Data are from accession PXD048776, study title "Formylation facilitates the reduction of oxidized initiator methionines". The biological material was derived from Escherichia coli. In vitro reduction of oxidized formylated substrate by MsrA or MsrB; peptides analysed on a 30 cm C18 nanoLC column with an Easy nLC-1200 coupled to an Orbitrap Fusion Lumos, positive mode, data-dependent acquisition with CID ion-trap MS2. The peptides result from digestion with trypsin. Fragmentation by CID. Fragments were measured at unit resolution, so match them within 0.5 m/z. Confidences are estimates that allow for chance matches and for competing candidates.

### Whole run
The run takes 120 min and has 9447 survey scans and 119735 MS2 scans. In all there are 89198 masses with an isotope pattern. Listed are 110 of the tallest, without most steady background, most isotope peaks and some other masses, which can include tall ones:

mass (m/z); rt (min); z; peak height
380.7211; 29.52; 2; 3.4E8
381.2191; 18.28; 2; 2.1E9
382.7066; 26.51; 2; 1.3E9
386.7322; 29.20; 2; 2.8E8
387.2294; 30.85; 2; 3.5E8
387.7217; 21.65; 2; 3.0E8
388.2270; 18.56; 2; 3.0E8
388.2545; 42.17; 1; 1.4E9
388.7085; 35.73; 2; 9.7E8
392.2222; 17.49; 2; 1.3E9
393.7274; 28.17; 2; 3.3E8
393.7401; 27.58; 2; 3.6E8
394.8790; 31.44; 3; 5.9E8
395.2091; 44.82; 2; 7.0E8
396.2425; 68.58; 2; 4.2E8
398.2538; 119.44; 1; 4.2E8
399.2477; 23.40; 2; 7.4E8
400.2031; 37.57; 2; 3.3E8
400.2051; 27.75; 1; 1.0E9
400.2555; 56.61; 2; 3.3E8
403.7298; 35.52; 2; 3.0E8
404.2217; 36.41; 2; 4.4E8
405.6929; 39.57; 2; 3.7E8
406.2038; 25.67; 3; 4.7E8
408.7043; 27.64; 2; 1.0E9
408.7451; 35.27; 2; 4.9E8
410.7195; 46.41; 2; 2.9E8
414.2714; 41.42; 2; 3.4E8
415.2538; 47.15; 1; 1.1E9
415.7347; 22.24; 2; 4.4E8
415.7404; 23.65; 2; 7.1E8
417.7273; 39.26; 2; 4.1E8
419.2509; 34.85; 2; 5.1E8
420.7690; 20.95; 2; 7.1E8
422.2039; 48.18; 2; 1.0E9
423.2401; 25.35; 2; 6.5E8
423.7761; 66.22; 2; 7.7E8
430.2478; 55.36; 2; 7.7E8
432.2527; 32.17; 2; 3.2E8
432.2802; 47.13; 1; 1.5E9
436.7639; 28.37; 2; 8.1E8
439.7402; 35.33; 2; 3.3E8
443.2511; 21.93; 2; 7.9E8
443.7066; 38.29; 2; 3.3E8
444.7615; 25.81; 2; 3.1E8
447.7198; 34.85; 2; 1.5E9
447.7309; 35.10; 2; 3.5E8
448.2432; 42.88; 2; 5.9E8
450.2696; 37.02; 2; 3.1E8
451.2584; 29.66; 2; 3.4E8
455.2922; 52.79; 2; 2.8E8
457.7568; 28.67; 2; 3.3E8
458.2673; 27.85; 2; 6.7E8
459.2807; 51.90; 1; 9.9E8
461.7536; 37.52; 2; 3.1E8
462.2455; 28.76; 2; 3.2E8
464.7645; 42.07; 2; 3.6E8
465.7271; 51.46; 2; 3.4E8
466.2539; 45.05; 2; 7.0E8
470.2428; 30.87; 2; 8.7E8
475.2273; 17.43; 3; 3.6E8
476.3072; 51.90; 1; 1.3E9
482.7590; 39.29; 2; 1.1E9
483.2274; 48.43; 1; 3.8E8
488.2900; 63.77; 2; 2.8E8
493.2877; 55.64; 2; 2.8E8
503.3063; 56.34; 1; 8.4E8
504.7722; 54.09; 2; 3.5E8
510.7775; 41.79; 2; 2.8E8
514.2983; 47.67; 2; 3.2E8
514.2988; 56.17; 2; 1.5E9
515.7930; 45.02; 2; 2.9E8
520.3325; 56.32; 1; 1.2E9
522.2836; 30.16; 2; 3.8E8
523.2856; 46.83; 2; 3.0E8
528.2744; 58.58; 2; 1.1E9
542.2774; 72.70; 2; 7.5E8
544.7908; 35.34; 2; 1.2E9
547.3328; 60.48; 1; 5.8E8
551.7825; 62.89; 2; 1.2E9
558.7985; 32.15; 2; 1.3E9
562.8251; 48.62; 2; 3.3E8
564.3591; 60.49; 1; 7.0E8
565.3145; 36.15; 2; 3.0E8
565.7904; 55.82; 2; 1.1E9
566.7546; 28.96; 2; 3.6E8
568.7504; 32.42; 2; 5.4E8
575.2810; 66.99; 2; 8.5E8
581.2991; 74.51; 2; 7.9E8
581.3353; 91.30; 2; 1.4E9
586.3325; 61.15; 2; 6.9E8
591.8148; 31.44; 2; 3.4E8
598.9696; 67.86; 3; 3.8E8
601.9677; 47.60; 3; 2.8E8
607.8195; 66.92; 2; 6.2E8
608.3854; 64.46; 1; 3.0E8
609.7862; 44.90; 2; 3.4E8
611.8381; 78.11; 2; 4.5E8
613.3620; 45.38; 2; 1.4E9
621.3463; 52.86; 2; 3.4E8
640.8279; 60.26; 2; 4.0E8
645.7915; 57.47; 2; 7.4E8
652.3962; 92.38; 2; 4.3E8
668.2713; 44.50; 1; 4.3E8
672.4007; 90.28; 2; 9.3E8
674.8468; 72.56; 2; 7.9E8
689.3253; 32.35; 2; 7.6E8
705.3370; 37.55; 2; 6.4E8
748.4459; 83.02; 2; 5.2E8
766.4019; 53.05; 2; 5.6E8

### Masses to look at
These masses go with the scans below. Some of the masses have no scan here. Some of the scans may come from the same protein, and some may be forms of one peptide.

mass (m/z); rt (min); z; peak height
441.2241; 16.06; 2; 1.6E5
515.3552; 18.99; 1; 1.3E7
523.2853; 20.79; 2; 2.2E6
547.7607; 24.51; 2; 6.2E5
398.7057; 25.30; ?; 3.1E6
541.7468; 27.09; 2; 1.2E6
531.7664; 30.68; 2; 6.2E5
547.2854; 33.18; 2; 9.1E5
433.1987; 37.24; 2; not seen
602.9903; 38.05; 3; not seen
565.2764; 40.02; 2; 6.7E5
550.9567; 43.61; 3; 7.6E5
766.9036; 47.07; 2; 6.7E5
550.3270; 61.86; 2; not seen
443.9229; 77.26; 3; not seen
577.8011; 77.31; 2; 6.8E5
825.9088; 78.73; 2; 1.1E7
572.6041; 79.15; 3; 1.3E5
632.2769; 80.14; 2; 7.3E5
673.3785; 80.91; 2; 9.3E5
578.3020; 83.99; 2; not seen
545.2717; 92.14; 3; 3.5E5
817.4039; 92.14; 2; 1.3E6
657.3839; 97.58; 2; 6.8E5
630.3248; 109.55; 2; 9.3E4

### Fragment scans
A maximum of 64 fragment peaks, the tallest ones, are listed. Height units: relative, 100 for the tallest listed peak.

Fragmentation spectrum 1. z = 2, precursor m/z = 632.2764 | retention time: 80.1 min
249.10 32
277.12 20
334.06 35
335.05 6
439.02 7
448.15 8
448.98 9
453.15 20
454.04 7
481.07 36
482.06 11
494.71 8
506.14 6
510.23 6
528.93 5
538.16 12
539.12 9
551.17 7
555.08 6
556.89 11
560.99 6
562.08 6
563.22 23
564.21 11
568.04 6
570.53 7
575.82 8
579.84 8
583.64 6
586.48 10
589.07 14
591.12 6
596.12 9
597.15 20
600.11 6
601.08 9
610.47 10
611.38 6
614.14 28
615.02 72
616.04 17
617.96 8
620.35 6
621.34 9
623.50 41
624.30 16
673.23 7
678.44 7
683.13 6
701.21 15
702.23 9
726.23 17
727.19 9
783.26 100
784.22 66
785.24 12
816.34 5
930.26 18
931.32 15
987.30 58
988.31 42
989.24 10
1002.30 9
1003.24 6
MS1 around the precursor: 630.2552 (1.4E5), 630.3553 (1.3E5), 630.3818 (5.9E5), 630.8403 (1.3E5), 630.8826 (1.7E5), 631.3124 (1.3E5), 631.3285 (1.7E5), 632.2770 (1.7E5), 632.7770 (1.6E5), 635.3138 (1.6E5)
Best candidate: M(diox)LGFGYDWSR
ID confidence: 0.90
Alternative assignments: none close
Identified fragments:
mz,ion
249.10,a2
277.12,b2
334.06,b3
448.15,y3
453.15,a4
481.07,b4
482.06,b4 M+1
510.23,a5
538.16,b5
563.22,y4
564.21,y4 M+1
623.50,parent-H2O^2
673.23,a6
683.13,b6-H2O
701.21,b6
726.23,y5
727.19,y5 M+1
783.26,y6
816.34,b7
930.26,y7
987.30,y8
988.31,y8 M+1
1002.30,b8
1003.24,b8 M+1

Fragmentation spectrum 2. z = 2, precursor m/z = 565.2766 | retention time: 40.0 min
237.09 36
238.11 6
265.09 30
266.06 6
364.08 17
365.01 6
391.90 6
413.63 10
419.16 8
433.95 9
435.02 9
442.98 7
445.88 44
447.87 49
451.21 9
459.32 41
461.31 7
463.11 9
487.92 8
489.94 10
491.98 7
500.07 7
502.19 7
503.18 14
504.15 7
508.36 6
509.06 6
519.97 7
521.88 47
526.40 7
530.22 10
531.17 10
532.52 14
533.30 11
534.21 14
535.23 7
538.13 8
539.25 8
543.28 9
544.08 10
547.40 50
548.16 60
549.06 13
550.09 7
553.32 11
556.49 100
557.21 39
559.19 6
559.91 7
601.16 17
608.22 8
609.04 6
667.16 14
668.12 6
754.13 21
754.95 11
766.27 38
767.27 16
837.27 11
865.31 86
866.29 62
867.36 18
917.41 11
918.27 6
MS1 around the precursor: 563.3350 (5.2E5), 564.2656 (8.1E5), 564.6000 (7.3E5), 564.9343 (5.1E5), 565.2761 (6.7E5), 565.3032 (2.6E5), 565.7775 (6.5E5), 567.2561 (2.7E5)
Best candidate: TYVVM(diox)EEVK
ID confidence: 0.90
Alternative assignments: none close
Identified fragments:
mz,ion
237.09,a2
265.09,b2
364.08,b3
463.11,b4
556.49,parent-H2O^2
557.21,parent-NH3^2
608.22,b5-H2O
667.16,y5
668.12,y5 M+1
766.27,y6
767.27,y6 M+1
865.31,y7

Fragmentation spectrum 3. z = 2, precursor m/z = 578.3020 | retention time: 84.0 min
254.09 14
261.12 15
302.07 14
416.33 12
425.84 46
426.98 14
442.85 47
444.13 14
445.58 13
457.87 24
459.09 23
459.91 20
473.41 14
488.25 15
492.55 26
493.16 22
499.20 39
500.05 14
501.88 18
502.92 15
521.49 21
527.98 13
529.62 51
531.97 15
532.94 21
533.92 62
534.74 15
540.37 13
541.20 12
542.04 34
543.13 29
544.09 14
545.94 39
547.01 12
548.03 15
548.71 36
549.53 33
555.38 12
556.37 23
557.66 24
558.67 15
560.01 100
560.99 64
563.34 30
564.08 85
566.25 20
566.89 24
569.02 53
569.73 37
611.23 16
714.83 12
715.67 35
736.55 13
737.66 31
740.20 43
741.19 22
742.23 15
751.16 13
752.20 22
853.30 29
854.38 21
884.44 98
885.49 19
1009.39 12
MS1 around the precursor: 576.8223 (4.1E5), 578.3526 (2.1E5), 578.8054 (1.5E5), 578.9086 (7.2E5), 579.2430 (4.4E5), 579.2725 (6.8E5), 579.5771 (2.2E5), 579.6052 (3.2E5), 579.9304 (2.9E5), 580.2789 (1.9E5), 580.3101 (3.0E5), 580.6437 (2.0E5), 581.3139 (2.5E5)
Best candidate: LGMLEM(ox)VFAK picked at isotope +1
ID confidence: 0.45
Alternative assignments: something unlisted (0.55)
Identified fragments:
mz,ion
302.07,b3
521.49,y9^2
569.02,parent-H2O^2
611.23,y5
740.20,y6
741.19,y6 M+1
853.30,y7

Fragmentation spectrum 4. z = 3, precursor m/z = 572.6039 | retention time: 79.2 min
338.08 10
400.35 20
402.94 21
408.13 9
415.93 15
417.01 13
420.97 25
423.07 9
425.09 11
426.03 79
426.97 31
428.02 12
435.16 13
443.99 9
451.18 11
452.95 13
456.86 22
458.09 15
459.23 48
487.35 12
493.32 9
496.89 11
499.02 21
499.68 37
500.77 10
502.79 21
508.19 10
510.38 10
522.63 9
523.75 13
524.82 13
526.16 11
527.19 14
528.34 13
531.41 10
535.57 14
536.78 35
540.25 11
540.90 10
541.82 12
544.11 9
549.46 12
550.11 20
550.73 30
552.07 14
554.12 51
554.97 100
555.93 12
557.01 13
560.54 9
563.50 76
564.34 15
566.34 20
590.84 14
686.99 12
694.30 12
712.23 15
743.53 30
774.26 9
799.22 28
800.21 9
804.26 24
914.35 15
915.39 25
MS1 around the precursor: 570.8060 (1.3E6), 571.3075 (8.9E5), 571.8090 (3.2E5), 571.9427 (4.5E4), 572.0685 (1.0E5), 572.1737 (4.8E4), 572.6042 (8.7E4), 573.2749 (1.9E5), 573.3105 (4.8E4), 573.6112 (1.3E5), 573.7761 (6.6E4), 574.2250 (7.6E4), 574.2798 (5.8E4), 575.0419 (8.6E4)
Best candidate: IM(ox)DELSVISC(cam)DVYR
ID confidence: 0.90
Alternative assignments: none close
Identified fragments:
mz,ion
338.08,y2
456.86,y7^2
459.23,b8^2
502.79,b9^2
552.07,y4
712.23,y5
799.22,y6
800.21,y6 M+1
804.26,b7

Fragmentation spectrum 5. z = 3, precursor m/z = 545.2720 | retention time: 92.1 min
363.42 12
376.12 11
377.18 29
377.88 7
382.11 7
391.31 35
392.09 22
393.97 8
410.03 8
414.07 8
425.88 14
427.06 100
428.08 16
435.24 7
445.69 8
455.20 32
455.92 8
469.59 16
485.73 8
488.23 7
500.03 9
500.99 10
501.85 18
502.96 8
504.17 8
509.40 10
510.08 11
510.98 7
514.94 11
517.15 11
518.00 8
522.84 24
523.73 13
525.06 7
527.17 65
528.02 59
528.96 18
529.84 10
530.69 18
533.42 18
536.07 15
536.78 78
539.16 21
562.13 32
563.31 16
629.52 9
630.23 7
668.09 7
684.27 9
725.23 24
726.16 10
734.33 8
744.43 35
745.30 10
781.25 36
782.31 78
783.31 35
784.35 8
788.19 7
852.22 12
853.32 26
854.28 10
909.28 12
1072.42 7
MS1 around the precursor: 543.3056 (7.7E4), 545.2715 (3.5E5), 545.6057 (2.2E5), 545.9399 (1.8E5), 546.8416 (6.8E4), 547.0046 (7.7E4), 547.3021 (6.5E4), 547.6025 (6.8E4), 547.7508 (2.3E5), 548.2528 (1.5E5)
Best candidate: TPAPDWLAGYWQTK
ID confidence: 0.90
Alternative assignments: none close
Identified fragments:
mz,ion
376.12,y3
382.11,b7-H2O^2
391.31,b7^2
427.06,y7^2 or b8^2
455.20,b9^2
536.78,b10^2
539.16,parent-H2O^3
562.13,y4
630.23,b11^2
668.09,b6
725.23,y5
726.16,y5 M+1
744.43,b13^2
781.25,b7
782.31,y6
783.31,y6 M+1
852.22,b8
853.32,y7
854.28,y7 M+1
909.28,b9
1072.42,b10

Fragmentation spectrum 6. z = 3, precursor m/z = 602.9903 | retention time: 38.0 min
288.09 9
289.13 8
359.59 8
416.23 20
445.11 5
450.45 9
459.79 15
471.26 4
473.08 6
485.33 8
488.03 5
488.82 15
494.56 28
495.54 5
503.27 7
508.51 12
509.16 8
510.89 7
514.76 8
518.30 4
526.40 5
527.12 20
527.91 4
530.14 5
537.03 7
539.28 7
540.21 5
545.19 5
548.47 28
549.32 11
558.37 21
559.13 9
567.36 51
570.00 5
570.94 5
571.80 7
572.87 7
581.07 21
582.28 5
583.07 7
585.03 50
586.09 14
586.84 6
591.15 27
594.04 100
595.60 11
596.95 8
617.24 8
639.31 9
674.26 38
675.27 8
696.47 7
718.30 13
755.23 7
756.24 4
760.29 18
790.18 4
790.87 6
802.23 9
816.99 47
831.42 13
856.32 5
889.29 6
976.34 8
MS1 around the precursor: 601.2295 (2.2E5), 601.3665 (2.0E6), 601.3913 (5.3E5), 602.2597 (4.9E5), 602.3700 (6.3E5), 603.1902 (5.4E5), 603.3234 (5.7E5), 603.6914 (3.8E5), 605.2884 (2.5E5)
Best candidate: RHPDLVISSQGSNQLR
ID confidence: 0.99
Alternative assignments: none close
Identified fragments:
mz,ion
288.09,y2
359.59,b6^2
416.23,y3
445.11,y8^2
459.79,b8^2
488.82,y9^2
503.27,b9^2
530.14,y4
558.37,b10-H2O^2
567.36,b10^2
595.60,b11^2
596.95,parent-H2O^3
617.24,y5
639.31,b12^2
674.26,y6
675.27,y6 M+1
696.47,b13^2
718.30,b6
760.29,b14^2
802.23,y7
816.99,b15^2
831.42,b7
889.29,y8
976.34,y9

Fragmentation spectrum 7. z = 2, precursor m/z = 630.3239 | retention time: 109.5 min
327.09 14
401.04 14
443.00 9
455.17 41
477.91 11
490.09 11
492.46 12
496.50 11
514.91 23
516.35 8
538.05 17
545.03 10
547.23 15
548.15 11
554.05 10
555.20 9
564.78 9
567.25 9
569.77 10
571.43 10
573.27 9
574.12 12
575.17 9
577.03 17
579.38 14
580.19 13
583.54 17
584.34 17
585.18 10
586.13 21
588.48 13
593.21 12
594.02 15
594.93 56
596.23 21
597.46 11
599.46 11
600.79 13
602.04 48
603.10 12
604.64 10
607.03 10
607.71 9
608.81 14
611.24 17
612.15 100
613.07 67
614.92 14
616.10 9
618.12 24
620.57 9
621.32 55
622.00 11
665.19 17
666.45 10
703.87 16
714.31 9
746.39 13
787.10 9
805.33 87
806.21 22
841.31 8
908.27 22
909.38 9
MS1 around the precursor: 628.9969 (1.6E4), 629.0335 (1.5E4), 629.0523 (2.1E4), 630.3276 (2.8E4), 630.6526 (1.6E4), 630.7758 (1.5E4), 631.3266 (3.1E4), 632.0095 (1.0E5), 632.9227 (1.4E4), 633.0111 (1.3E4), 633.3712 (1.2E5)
Best candidate: NVLQPIGWDAF
ID confidence: 0.90
Alternative assignments: none close
Identified fragments:
mz,ion
327.09,b3
455.17,b4
538.05,y4
594.93,y5
621.32,parent-H2O^2
665.19,b6
805.33,y7
806.21,y7 M+1
908.27,b8
909.38,b8 M+1

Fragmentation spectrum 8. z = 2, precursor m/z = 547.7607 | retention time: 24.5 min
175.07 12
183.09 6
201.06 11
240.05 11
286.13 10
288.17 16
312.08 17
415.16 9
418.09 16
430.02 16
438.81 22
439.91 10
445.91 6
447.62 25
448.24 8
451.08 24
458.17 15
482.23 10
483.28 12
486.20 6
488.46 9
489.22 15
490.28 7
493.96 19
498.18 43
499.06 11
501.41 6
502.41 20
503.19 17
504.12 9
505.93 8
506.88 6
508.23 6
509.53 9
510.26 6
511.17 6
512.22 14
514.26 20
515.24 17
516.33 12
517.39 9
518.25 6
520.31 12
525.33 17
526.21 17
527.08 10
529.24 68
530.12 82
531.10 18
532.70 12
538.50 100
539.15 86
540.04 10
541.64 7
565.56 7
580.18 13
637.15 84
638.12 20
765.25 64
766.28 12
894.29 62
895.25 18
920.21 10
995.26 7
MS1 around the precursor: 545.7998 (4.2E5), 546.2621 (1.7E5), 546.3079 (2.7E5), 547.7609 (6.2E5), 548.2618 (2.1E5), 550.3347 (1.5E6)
Best candidate: VTEQGEM(diox)IR
ID confidence: 0.90
Alternative assignments: none close
Identified fragments:
mz,ion
175.07,y1
183.09,b2-H2O
201.06,b2
288.17,y2
312.08,b3-H2O
447.62,y7^2
451.08,y3
458.17,b4
498.18,y8^2 or b5-NH3
538.50,parent-H2O^2
580.18,y4
637.15,y5
638.12,y5 M+1
765.25,y6
766.28,y6 M+1
894.29,y7
895.25,y7 M+1
920.21,b8
995.26,y8

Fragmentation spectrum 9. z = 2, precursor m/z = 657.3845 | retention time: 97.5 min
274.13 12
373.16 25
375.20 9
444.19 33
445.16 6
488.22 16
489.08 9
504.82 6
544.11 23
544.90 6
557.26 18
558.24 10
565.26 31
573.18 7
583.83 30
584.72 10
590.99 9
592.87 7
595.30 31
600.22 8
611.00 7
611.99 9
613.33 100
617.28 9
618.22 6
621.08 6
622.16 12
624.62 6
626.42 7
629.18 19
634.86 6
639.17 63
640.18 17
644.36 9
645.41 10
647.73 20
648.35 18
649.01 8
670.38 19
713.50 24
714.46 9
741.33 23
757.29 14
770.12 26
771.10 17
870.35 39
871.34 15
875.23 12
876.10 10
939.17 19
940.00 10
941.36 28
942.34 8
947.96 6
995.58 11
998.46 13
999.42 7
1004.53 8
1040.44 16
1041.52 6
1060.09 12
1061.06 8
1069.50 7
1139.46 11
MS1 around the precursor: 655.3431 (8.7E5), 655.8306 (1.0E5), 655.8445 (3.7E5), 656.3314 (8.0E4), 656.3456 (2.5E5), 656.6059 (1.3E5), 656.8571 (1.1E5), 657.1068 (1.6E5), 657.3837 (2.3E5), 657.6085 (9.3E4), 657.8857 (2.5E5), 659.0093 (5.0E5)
Best candidate: ALMQEALLAVVR
ID confidence: 0.99
Alternative assignments: none close
Identified fragments:
mz,ion
274.13,y2
373.16,y3
444.19,y4
445.16,y4 M+1
557.26,y5
565.26,y10^2
573.18,b5
648.35,parent-H2O^2
670.38,y6
741.33,y7
757.29,b7
870.35,y8 or b8
941.36,b9
942.34,b9 M+1
998.46,y9
999.42,y9 M+1
1040.44,b10
1041.52,b10 M+1
1139.46,b11

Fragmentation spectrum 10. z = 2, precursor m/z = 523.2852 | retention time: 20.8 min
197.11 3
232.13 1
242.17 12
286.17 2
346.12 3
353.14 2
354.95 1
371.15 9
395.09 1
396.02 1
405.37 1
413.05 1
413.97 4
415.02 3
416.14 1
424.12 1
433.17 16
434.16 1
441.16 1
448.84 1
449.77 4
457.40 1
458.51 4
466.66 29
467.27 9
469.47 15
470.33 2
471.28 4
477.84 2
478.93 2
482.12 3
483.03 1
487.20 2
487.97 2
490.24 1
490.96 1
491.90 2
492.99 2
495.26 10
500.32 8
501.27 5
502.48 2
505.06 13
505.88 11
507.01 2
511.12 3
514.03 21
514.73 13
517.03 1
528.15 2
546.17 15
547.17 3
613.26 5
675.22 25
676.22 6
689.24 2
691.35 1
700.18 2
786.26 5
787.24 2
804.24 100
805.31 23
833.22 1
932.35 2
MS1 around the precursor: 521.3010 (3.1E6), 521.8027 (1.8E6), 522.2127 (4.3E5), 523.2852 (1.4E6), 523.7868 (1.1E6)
Best candidate: IKEELSNGR
ID confidence: 0.99
Alternative assignments: none close
Identified fragments:
mz,ion
242.17,b2
346.12,y3
371.15,b3
433.17,y4
434.16,y4 M+1
466.66,y8^2
482.12,b4-H2O
500.32,b4
514.03,parent-H2O^2
546.17,y5
547.17,y5 M+1
613.26,b5
675.22,y6
676.22,y6 M+1
700.18,b6
786.26,y7-H2O
804.24,y7
805.31,y7 M+1

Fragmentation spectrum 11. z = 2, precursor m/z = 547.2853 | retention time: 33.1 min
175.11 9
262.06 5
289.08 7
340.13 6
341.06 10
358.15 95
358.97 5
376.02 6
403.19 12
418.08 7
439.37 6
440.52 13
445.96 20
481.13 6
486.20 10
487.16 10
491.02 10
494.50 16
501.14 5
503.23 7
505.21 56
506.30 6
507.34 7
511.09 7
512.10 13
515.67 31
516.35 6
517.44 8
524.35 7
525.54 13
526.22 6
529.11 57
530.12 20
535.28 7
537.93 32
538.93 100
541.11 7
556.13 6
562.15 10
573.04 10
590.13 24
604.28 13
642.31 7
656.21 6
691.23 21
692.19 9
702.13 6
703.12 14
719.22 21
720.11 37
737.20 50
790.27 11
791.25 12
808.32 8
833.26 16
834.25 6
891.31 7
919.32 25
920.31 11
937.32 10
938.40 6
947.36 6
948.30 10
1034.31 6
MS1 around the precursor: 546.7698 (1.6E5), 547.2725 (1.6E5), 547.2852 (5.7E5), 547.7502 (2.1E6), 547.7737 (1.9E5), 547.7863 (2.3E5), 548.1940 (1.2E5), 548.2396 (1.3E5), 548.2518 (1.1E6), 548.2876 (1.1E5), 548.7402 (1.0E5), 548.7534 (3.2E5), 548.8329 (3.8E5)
Best candidate: RELYEVER
ID confidence: 0.98
Alternative assignments: none close
Identified fragments:
mz,ion
175.11,y1
403.19,y3
537.93,parent-H2O^2
562.15,b4
691.23,b5
692.19,b5 M+1
790.27,b6
791.25,y6-NH3
808.32,y6
891.31,a7
919.32,b7
920.31,b7 M+1
937.32,y7
938.40,y7 M+1

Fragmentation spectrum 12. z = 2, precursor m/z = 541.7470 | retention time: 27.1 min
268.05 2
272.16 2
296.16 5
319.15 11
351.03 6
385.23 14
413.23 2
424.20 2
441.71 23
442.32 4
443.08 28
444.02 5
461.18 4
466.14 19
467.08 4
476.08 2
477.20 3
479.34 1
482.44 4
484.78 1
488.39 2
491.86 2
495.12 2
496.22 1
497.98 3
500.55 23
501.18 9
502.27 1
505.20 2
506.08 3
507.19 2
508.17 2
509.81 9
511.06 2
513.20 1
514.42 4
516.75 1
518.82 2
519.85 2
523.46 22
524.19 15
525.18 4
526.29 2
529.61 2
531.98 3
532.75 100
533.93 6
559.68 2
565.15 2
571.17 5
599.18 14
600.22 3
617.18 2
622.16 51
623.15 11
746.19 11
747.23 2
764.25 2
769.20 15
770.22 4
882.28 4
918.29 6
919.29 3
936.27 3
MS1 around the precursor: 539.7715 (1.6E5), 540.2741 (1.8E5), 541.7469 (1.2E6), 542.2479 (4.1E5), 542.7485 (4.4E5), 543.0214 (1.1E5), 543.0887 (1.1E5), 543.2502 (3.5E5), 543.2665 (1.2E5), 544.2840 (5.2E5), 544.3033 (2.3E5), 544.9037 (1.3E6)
Best candidate: EALM(ox)GVM(ox)GDK
ID confidence: 0.99
Alternative assignments: none close
Identified fragments:
mz,ion
296.16,b3-H2O
319.15,y3
385.23,y7^2
441.71,y8^2
443.08,b4-H2O
444.02,b4-H2O M+1
461.18,b4
466.14,y4
467.08,y4 M+1
477.20,y9^2
532.75,parent-H2O^2
565.15,y5
599.18,b6-H2O
600.22,b6-H2O M+1
617.18,b6
622.16,y6
623.15,y6 M+1
746.19,b7-H2O
747.23,b7-H2O M+1
764.25,b7
769.20,y7
770.22,y7 M+1
882.28,y8
918.29,b9-H2O
919.29,b9-H2O M+1

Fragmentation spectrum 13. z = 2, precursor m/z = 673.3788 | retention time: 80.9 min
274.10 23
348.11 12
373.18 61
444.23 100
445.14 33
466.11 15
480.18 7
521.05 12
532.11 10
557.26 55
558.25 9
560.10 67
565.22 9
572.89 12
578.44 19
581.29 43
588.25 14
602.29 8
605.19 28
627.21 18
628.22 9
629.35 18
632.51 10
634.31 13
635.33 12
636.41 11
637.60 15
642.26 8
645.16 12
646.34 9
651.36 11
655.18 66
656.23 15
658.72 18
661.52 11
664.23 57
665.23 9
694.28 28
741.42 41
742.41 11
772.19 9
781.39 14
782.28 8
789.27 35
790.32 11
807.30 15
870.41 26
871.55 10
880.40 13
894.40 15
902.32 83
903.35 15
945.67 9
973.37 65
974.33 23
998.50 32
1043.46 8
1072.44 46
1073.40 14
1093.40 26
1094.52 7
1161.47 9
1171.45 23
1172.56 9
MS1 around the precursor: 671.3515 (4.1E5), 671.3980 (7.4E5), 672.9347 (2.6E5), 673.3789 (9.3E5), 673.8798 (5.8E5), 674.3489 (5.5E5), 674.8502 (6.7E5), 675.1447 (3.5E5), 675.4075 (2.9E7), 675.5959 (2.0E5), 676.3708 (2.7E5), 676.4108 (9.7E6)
Against scan 9, this peptide measures about 31.99 Da heavier. Shared peaks include that scan's y2, y3, y4, y5, y7 and y9. Moved by the same mass: that scan's b5 to 605.19, b7 to 789.27, b9 to 973.37, b10 to 1072.44, b11 to 1171.45.
Best candidate: ALM(diox)QEALLAVVR
ID confidence: 0.90
Alternative assignments: none close
Identified fragments:
mz,ion
274.10,y2
348.11,b3
373.18,y3
444.23,y4
445.14,y4 M+1
557.26,y5
558.25,y5 M+1
581.29,y10^2
605.19,b5
664.23,parent-H2O^2
741.42,y7
742.41,y7 M+1
772.19,b7-NH3
789.27,b7
790.32,b7 M+1
870.41,y8
871.55,y8 M+1
902.32,b8
903.35,b8 M+1
973.37,b9
974.33,b9 M+1
998.50,y9
1072.44,b10
1073.40,b10 M+1
1161.47,y10
1171.45,b11
1172.56,b11 M+1

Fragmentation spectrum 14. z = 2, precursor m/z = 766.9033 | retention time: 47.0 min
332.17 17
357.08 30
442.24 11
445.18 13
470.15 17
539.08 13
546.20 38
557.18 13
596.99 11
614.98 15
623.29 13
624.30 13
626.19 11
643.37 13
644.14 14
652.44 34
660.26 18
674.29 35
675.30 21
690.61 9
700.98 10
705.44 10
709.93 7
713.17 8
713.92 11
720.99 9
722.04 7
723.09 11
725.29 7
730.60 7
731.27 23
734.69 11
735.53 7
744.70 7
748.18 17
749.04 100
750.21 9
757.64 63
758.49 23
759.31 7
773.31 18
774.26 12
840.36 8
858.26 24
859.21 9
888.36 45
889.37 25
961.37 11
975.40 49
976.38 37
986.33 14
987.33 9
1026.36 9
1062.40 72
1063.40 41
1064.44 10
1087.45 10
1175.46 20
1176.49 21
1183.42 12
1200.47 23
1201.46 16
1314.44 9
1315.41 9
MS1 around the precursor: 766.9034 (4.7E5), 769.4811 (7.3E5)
Best candidate: IDQLSSDVQTLNAK picked at isotope +1
ID confidence: 0.90
Alternative assignments: none close
Identified fragments:
mz,ion
332.17,y3
357.08,b3
442.24,a4
445.18,y4
470.15,b4
539.08,b5-H2O
546.20,y5
557.18,b5
626.19,b6-H2O
644.14,b6
652.44,y12^2
674.29,y6
709.93,y13^2
731.27,a7
757.64,parent-H2O^2
773.31,y7
840.36,b8-H2O
858.26,b8
859.21,b8 M+1
888.36,y8
889.37,y8 M+1
975.40,y9
976.38,y9 M+1
986.33,b9
987.33,b9 M+1
1062.40,y10
1063.40,y10 M+1
1087.45,b10
1175.46,y11
1183.42,b11-NH3
1200.47,b11
1201.46,b11 M+1
1314.44,b12

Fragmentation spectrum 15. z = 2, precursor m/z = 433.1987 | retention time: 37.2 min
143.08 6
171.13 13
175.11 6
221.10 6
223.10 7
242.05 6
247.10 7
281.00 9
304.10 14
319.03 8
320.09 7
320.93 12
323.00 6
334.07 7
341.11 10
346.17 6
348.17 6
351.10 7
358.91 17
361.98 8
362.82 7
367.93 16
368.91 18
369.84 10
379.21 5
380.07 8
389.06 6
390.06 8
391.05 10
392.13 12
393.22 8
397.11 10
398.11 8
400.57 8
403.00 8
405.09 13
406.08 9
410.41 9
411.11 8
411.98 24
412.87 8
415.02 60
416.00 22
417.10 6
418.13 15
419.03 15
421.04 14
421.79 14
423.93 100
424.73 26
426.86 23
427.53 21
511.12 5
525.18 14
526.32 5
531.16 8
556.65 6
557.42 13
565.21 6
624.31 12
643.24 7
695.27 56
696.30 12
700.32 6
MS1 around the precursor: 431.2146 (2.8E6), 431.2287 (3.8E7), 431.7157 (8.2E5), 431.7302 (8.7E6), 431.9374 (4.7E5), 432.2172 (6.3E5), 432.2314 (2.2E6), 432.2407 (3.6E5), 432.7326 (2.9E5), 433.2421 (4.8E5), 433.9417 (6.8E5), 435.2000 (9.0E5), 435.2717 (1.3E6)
Best candidate: QLLC(cam)QGM(ox)
ID confidence: 0.65
Alternative assignments: something unlisted (0.35)
Identified fragments:
mz,ion
223.10,y2
242.05,b2
334.07,y3-NH3
351.10,y3
423.93,parent-H2O^2
511.12,y4
624.31,y5
643.24,b5
700.32,b6

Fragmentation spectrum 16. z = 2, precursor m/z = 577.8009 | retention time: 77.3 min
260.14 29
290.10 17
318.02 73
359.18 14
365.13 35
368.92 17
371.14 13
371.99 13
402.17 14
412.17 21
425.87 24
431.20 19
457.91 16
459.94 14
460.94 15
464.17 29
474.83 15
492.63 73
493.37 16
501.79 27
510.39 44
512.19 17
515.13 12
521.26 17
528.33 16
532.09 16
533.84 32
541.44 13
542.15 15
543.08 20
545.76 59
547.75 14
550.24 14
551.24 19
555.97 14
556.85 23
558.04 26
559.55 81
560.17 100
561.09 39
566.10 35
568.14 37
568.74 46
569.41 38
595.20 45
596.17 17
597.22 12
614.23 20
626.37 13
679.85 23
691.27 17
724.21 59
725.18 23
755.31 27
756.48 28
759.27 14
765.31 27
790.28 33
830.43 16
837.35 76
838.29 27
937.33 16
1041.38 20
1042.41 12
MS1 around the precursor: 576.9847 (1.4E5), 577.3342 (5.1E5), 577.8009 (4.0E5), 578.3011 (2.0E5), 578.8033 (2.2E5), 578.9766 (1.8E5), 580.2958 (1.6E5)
Best candidate: LGM(ox)LEMVFAK
ID confidence: 0.99
Alternative assignments: none close
Identified fragments:
mz,ion
290.10,a3
318.02,b3
365.13,y3
431.20,b4
464.17,y4
492.63,y8^2
521.26,y9^2
542.15,b5-H2O
560.17,b5
561.09,b5 M+1
568.74,parent-H2O^2
595.20,y5
596.17,y5 M+1
691.27,b6
724.21,y6
725.18,y6 M+1
790.28,b7
837.35,y7
838.29,y7 M+1
937.33,b8
1041.38,y9
1042.41,y9 M+1

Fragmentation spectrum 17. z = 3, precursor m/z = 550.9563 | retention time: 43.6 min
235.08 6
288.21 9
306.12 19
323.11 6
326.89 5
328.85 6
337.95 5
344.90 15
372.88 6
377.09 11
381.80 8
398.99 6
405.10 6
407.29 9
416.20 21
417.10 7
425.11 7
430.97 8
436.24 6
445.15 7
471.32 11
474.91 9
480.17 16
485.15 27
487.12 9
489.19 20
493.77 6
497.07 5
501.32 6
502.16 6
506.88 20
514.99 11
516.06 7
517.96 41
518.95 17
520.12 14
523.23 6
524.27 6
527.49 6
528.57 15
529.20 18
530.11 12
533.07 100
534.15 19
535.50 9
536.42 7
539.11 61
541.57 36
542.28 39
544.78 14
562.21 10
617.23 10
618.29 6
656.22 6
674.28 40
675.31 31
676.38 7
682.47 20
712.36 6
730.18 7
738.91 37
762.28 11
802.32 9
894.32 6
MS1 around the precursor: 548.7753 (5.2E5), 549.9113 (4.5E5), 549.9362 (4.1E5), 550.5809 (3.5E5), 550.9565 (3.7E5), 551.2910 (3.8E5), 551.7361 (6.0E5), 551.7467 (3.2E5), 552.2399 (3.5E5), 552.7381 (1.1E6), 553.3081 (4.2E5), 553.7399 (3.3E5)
Against scan 6, this peptide measures about 156.10 Da lighter. Recurring here: that scan's y2, y3, y5, y6 and y7. Moved by the same mass, divided by the ion's charge: that scan's b6 to 562.21 (b5 here), b8^2 to 381.80 (b7^2 here), b9^2 to 425.11 (b8^2 here), b11^2 to 517.96 (b10^2 here), b14^2 to 682.47 (b13^2 here).
Best candidate: HPDLVISSQGSNQLR
ID confidence: 0.99
Alternative assignments: none close
Identified fragments:
mz,ion
235.08,b2
288.21,y2
381.80,b7^2
416.20,y3
417.10,y3 M+1
425.11,b8^2
489.19,b9^2 or y9^2
517.96,b10^2
562.21,b5
617.23,y5
674.28,y6
682.47,b13^2
738.91,b14^2
762.28,b7
802.32,y7

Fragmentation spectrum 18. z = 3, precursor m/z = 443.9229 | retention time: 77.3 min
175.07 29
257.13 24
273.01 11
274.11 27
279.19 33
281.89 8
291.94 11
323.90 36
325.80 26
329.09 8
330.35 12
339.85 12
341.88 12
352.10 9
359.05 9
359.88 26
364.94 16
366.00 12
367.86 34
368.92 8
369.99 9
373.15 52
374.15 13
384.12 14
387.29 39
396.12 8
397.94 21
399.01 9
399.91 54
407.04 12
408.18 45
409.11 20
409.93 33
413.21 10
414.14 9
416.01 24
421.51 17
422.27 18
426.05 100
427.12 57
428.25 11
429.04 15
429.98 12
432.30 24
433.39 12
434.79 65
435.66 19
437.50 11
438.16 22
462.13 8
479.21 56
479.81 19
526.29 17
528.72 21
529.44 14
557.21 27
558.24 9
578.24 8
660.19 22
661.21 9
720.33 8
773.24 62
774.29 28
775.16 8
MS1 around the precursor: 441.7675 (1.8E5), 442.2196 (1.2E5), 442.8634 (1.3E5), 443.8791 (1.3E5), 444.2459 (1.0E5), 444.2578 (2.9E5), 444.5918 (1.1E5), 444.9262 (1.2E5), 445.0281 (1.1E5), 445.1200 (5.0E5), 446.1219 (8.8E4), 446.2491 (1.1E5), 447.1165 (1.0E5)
Compared with scan 9, this peptide measures about 15.99 Da heavier. Recurring here: scan 9's y2, y3 and y5. Moved by the same mass: that scan's b7 to 773.24.
Best candidate: ALM(ox)QEALLAVVR
ID confidence: 0.99
Alternative assignments: none close
Identified fragments:
mz,ion
175.07,y1
274.11,y2
279.19,y5^2
373.15,y3
374.15,y3 M+1
387.29,b7^2
434.79,b8-H2O^2
438.16,parent-H2O^3
479.21,b9^2
528.72,b10^2
557.21,y5
558.24,y5 M+1
578.24,b11^2
660.19,b6
661.21,b6 M+1
773.24,b7
774.29,b7 M+1

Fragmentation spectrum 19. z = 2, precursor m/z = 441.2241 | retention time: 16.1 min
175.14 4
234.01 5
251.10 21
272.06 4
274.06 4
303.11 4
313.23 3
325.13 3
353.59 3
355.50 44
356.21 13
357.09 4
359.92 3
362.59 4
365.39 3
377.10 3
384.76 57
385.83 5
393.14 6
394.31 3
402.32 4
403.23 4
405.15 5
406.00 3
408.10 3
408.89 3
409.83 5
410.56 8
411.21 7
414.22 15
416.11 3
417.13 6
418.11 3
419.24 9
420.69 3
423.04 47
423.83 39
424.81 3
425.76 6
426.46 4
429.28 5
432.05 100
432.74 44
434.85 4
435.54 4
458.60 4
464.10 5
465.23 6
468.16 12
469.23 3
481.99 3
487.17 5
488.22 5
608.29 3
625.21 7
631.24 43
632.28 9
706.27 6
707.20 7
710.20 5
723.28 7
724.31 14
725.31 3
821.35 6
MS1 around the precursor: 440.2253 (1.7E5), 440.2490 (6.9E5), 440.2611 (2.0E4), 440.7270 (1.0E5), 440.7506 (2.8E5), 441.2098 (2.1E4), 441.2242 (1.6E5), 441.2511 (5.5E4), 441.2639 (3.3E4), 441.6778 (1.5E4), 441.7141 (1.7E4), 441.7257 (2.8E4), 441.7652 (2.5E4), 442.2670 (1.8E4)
Best candidate: LHM(diox)GHVR
ID confidence: 0.90
Alternative assignments: none close
Identified fragments:
mz,ion
175.14,y1
251.10,b2
274.06,y2
384.76,y6^2
411.21,y3
414.22,b3
432.05,parent-H2O^2
468.16,y4
469.23,y4 M+1
608.29,b5
631.24,y5
632.28,y5 M+1
707.20,b6

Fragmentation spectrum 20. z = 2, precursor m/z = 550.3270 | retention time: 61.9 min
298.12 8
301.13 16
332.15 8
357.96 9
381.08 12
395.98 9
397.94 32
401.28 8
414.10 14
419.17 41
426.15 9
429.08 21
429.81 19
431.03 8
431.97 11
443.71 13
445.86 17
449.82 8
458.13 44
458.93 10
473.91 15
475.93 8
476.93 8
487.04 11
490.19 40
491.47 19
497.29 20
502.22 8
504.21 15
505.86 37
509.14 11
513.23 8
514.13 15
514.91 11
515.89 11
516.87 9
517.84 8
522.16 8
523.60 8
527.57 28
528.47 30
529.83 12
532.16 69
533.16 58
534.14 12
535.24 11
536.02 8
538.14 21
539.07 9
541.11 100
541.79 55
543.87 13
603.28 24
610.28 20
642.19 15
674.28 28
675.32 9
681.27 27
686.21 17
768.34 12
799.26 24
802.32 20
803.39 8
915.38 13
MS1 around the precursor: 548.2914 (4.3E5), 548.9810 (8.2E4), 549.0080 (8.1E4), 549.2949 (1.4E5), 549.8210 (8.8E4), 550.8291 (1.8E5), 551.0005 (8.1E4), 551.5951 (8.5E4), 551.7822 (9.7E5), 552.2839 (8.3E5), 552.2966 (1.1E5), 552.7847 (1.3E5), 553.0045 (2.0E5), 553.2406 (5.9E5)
Best candidate: ALLQALASQGK
ID confidence: 0.99
Alternative assignments: none close
Identified fragments:
mz,ion
298.12,b3
332.15,y3
401.28,y4-H2O
419.17,y4
426.15,b4
458.13,y9^2
490.19,y5
497.29,b5
541.11,parent-H2O^2
603.28,y6
610.28,b6
674.28,y7
675.32,y7 M+1
681.27,b7
768.34,b8
802.32,y8
803.39,y8 M+1
915.38,y9

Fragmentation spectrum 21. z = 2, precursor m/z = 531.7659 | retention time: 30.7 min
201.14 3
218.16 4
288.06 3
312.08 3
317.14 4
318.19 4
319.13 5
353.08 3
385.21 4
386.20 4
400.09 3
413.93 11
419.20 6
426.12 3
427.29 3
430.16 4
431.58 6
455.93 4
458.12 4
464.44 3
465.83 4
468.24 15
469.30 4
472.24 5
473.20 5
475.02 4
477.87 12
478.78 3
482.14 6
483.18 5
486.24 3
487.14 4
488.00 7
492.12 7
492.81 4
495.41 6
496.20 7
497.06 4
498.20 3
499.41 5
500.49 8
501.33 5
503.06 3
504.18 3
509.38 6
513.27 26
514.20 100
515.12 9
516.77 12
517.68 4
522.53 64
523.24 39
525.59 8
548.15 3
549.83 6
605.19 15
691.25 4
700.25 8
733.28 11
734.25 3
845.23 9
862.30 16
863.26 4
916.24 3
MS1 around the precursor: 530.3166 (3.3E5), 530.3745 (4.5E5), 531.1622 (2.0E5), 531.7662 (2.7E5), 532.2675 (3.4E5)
Compared with scan 8, this peptide measures about 31.99 Da lighter. Recurring here: that scan's b2, b4 and y2. Shifted by that mass: that scan's y3 to 419.20, y4 to 548.15, y5 to 605.19, y6 to 733.28, y7 to 862.30.
Best candidate: VTEQGEMIR
ID confidence: 0.99
Alternative assignments: none close
Identified fragments:
mz,ion
201.14,b2
288.06,y2
312.08,b3-H2O
419.20,y3
430.16,a4
458.12,b4
487.14,a5
522.53,parent-H2O^2
548.15,y4
605.19,y5
733.28,y6
734.25,y6 M+1
845.23,y7-NH3
862.30,y7
863.26,y7 M+1

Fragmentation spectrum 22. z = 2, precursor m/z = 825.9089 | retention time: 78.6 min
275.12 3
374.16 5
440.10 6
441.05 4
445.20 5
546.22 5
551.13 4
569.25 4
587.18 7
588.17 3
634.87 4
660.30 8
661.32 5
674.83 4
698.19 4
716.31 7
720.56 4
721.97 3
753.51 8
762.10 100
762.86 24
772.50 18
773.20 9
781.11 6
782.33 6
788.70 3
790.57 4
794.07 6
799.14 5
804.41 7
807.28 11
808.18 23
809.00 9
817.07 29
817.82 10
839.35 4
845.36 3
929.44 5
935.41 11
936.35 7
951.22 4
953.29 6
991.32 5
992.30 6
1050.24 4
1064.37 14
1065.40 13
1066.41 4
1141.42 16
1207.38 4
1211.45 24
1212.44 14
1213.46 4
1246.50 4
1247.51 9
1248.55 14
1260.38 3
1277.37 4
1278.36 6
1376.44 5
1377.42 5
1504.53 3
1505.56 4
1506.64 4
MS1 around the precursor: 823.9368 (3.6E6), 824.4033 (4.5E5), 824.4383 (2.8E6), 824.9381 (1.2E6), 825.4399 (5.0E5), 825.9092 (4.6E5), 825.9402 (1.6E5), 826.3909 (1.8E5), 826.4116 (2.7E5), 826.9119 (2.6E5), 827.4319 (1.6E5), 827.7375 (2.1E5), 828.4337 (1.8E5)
Best candidate: GAPDVFEQFNTAVQK
ID confidence: 0.99
Alternative assignments: none close
Identified fragments:
mz,ion
275.12,y2
374.16,y3
440.10,b5
445.20,y4
546.22,y5
569.25,b6-H2O
587.18,b6
588.17,b6 M+1
660.30,y6
698.19,b7-H2O
716.31,b7
762.10,y13^2
807.28,y7
817.07,parent-H2O^2
935.41,y8
936.35,y8 M+1
991.32,b9
1064.37,y9
1211.45,y10
1212.44,y10 M+1
1260.38,b12-NH3
1277.37,b12
1376.44,b13
1505.56,y13-NH3
1506.64,y13-NH3 M+1

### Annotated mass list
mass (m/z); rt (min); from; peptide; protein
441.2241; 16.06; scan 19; LHM(diox)GHVR; leuS
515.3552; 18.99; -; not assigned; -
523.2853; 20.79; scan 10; IKEELSNGR; secD
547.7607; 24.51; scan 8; VTEQGEM(diox)IR; ppc
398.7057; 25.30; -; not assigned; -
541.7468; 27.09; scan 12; EALM(ox)GVM(ox)GDK; secD
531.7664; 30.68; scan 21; VTEQGEMIR; ppc
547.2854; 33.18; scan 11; RELYEVER; yedD
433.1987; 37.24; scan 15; QLLC(cam)QGM(ox) (uncertain); leuS, if the peptide is right
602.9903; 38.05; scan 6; RHPDLVISSQGSNQLR; secD
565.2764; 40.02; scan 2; TYVVM(diox)EEVK; lrp
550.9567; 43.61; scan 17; HPDLVISSQGSNQLR; secD
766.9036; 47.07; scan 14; IDQLSSDVQTLNAK picked at isotope +1; lpp
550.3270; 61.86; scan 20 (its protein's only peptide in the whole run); ALLQALASQGK; bioD2 (rests on one peptide)
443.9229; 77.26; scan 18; ALM(ox)QEALLAVVR; leuS
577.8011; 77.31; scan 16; LGM(ox)LEMVFAK; ppc
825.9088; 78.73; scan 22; GAPDVFEQFNTAVQK; lrp
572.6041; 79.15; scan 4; IM(ox)DELSVISC(cam)DVYR; ppc
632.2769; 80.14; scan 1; M(diox)LGFGYDWSR; leuS
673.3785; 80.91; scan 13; ALM(diox)QEALLAVVR; leuS
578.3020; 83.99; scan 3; LGMLEM(ox)VFAK picked at isotope +1 (only a guess); ppc, if the peptide is right
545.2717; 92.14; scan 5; TPAPDWLAGYWQTK; yedD
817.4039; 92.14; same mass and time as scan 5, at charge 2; TPAPDWLAGYWQTK; yedD
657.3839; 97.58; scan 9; ALMQEALLAVVR; leuS
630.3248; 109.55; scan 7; NVLQPIGWDAF; leuS

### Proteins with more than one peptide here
- Scans 1, 7, 9, 13, 18 and 19: 4 peptides of Leucine--tRNA ligase (leuS, P07813). These scans cover residues 48-54, 72-82, 114-123 and 748-759 of its 860 residues. Scan 15 may belong here too.
- Scans 2 and 22: 2 peptides of Leucine-responsive regulatory protein (lrp, P0ACJ2). These scans cover residues 85-99 and 146-154 of its 164 residues.
- Scans 4, 8, 16 and 21: 3 peptides of Phosphoenolpyruvate carboxylase (ppc, P00864). These scans cover residues 610-618, 656-669 and 764-773 of its 883 residues. Scan 3 may belong here too.
- Scans 5 and 11: 2 peptides of Uncharacterized lipoprotein YedD (yedD, P31063). These scans cover residues 28-41 and 94-101 of its 137 residues.
- Scans 6, 10, 12 and 17: 4 peptides of Protein translocase subunit SecD (secD, P0AG91). These scans cover residues 89-98, 196-211 and 528-536 of its 615 residues.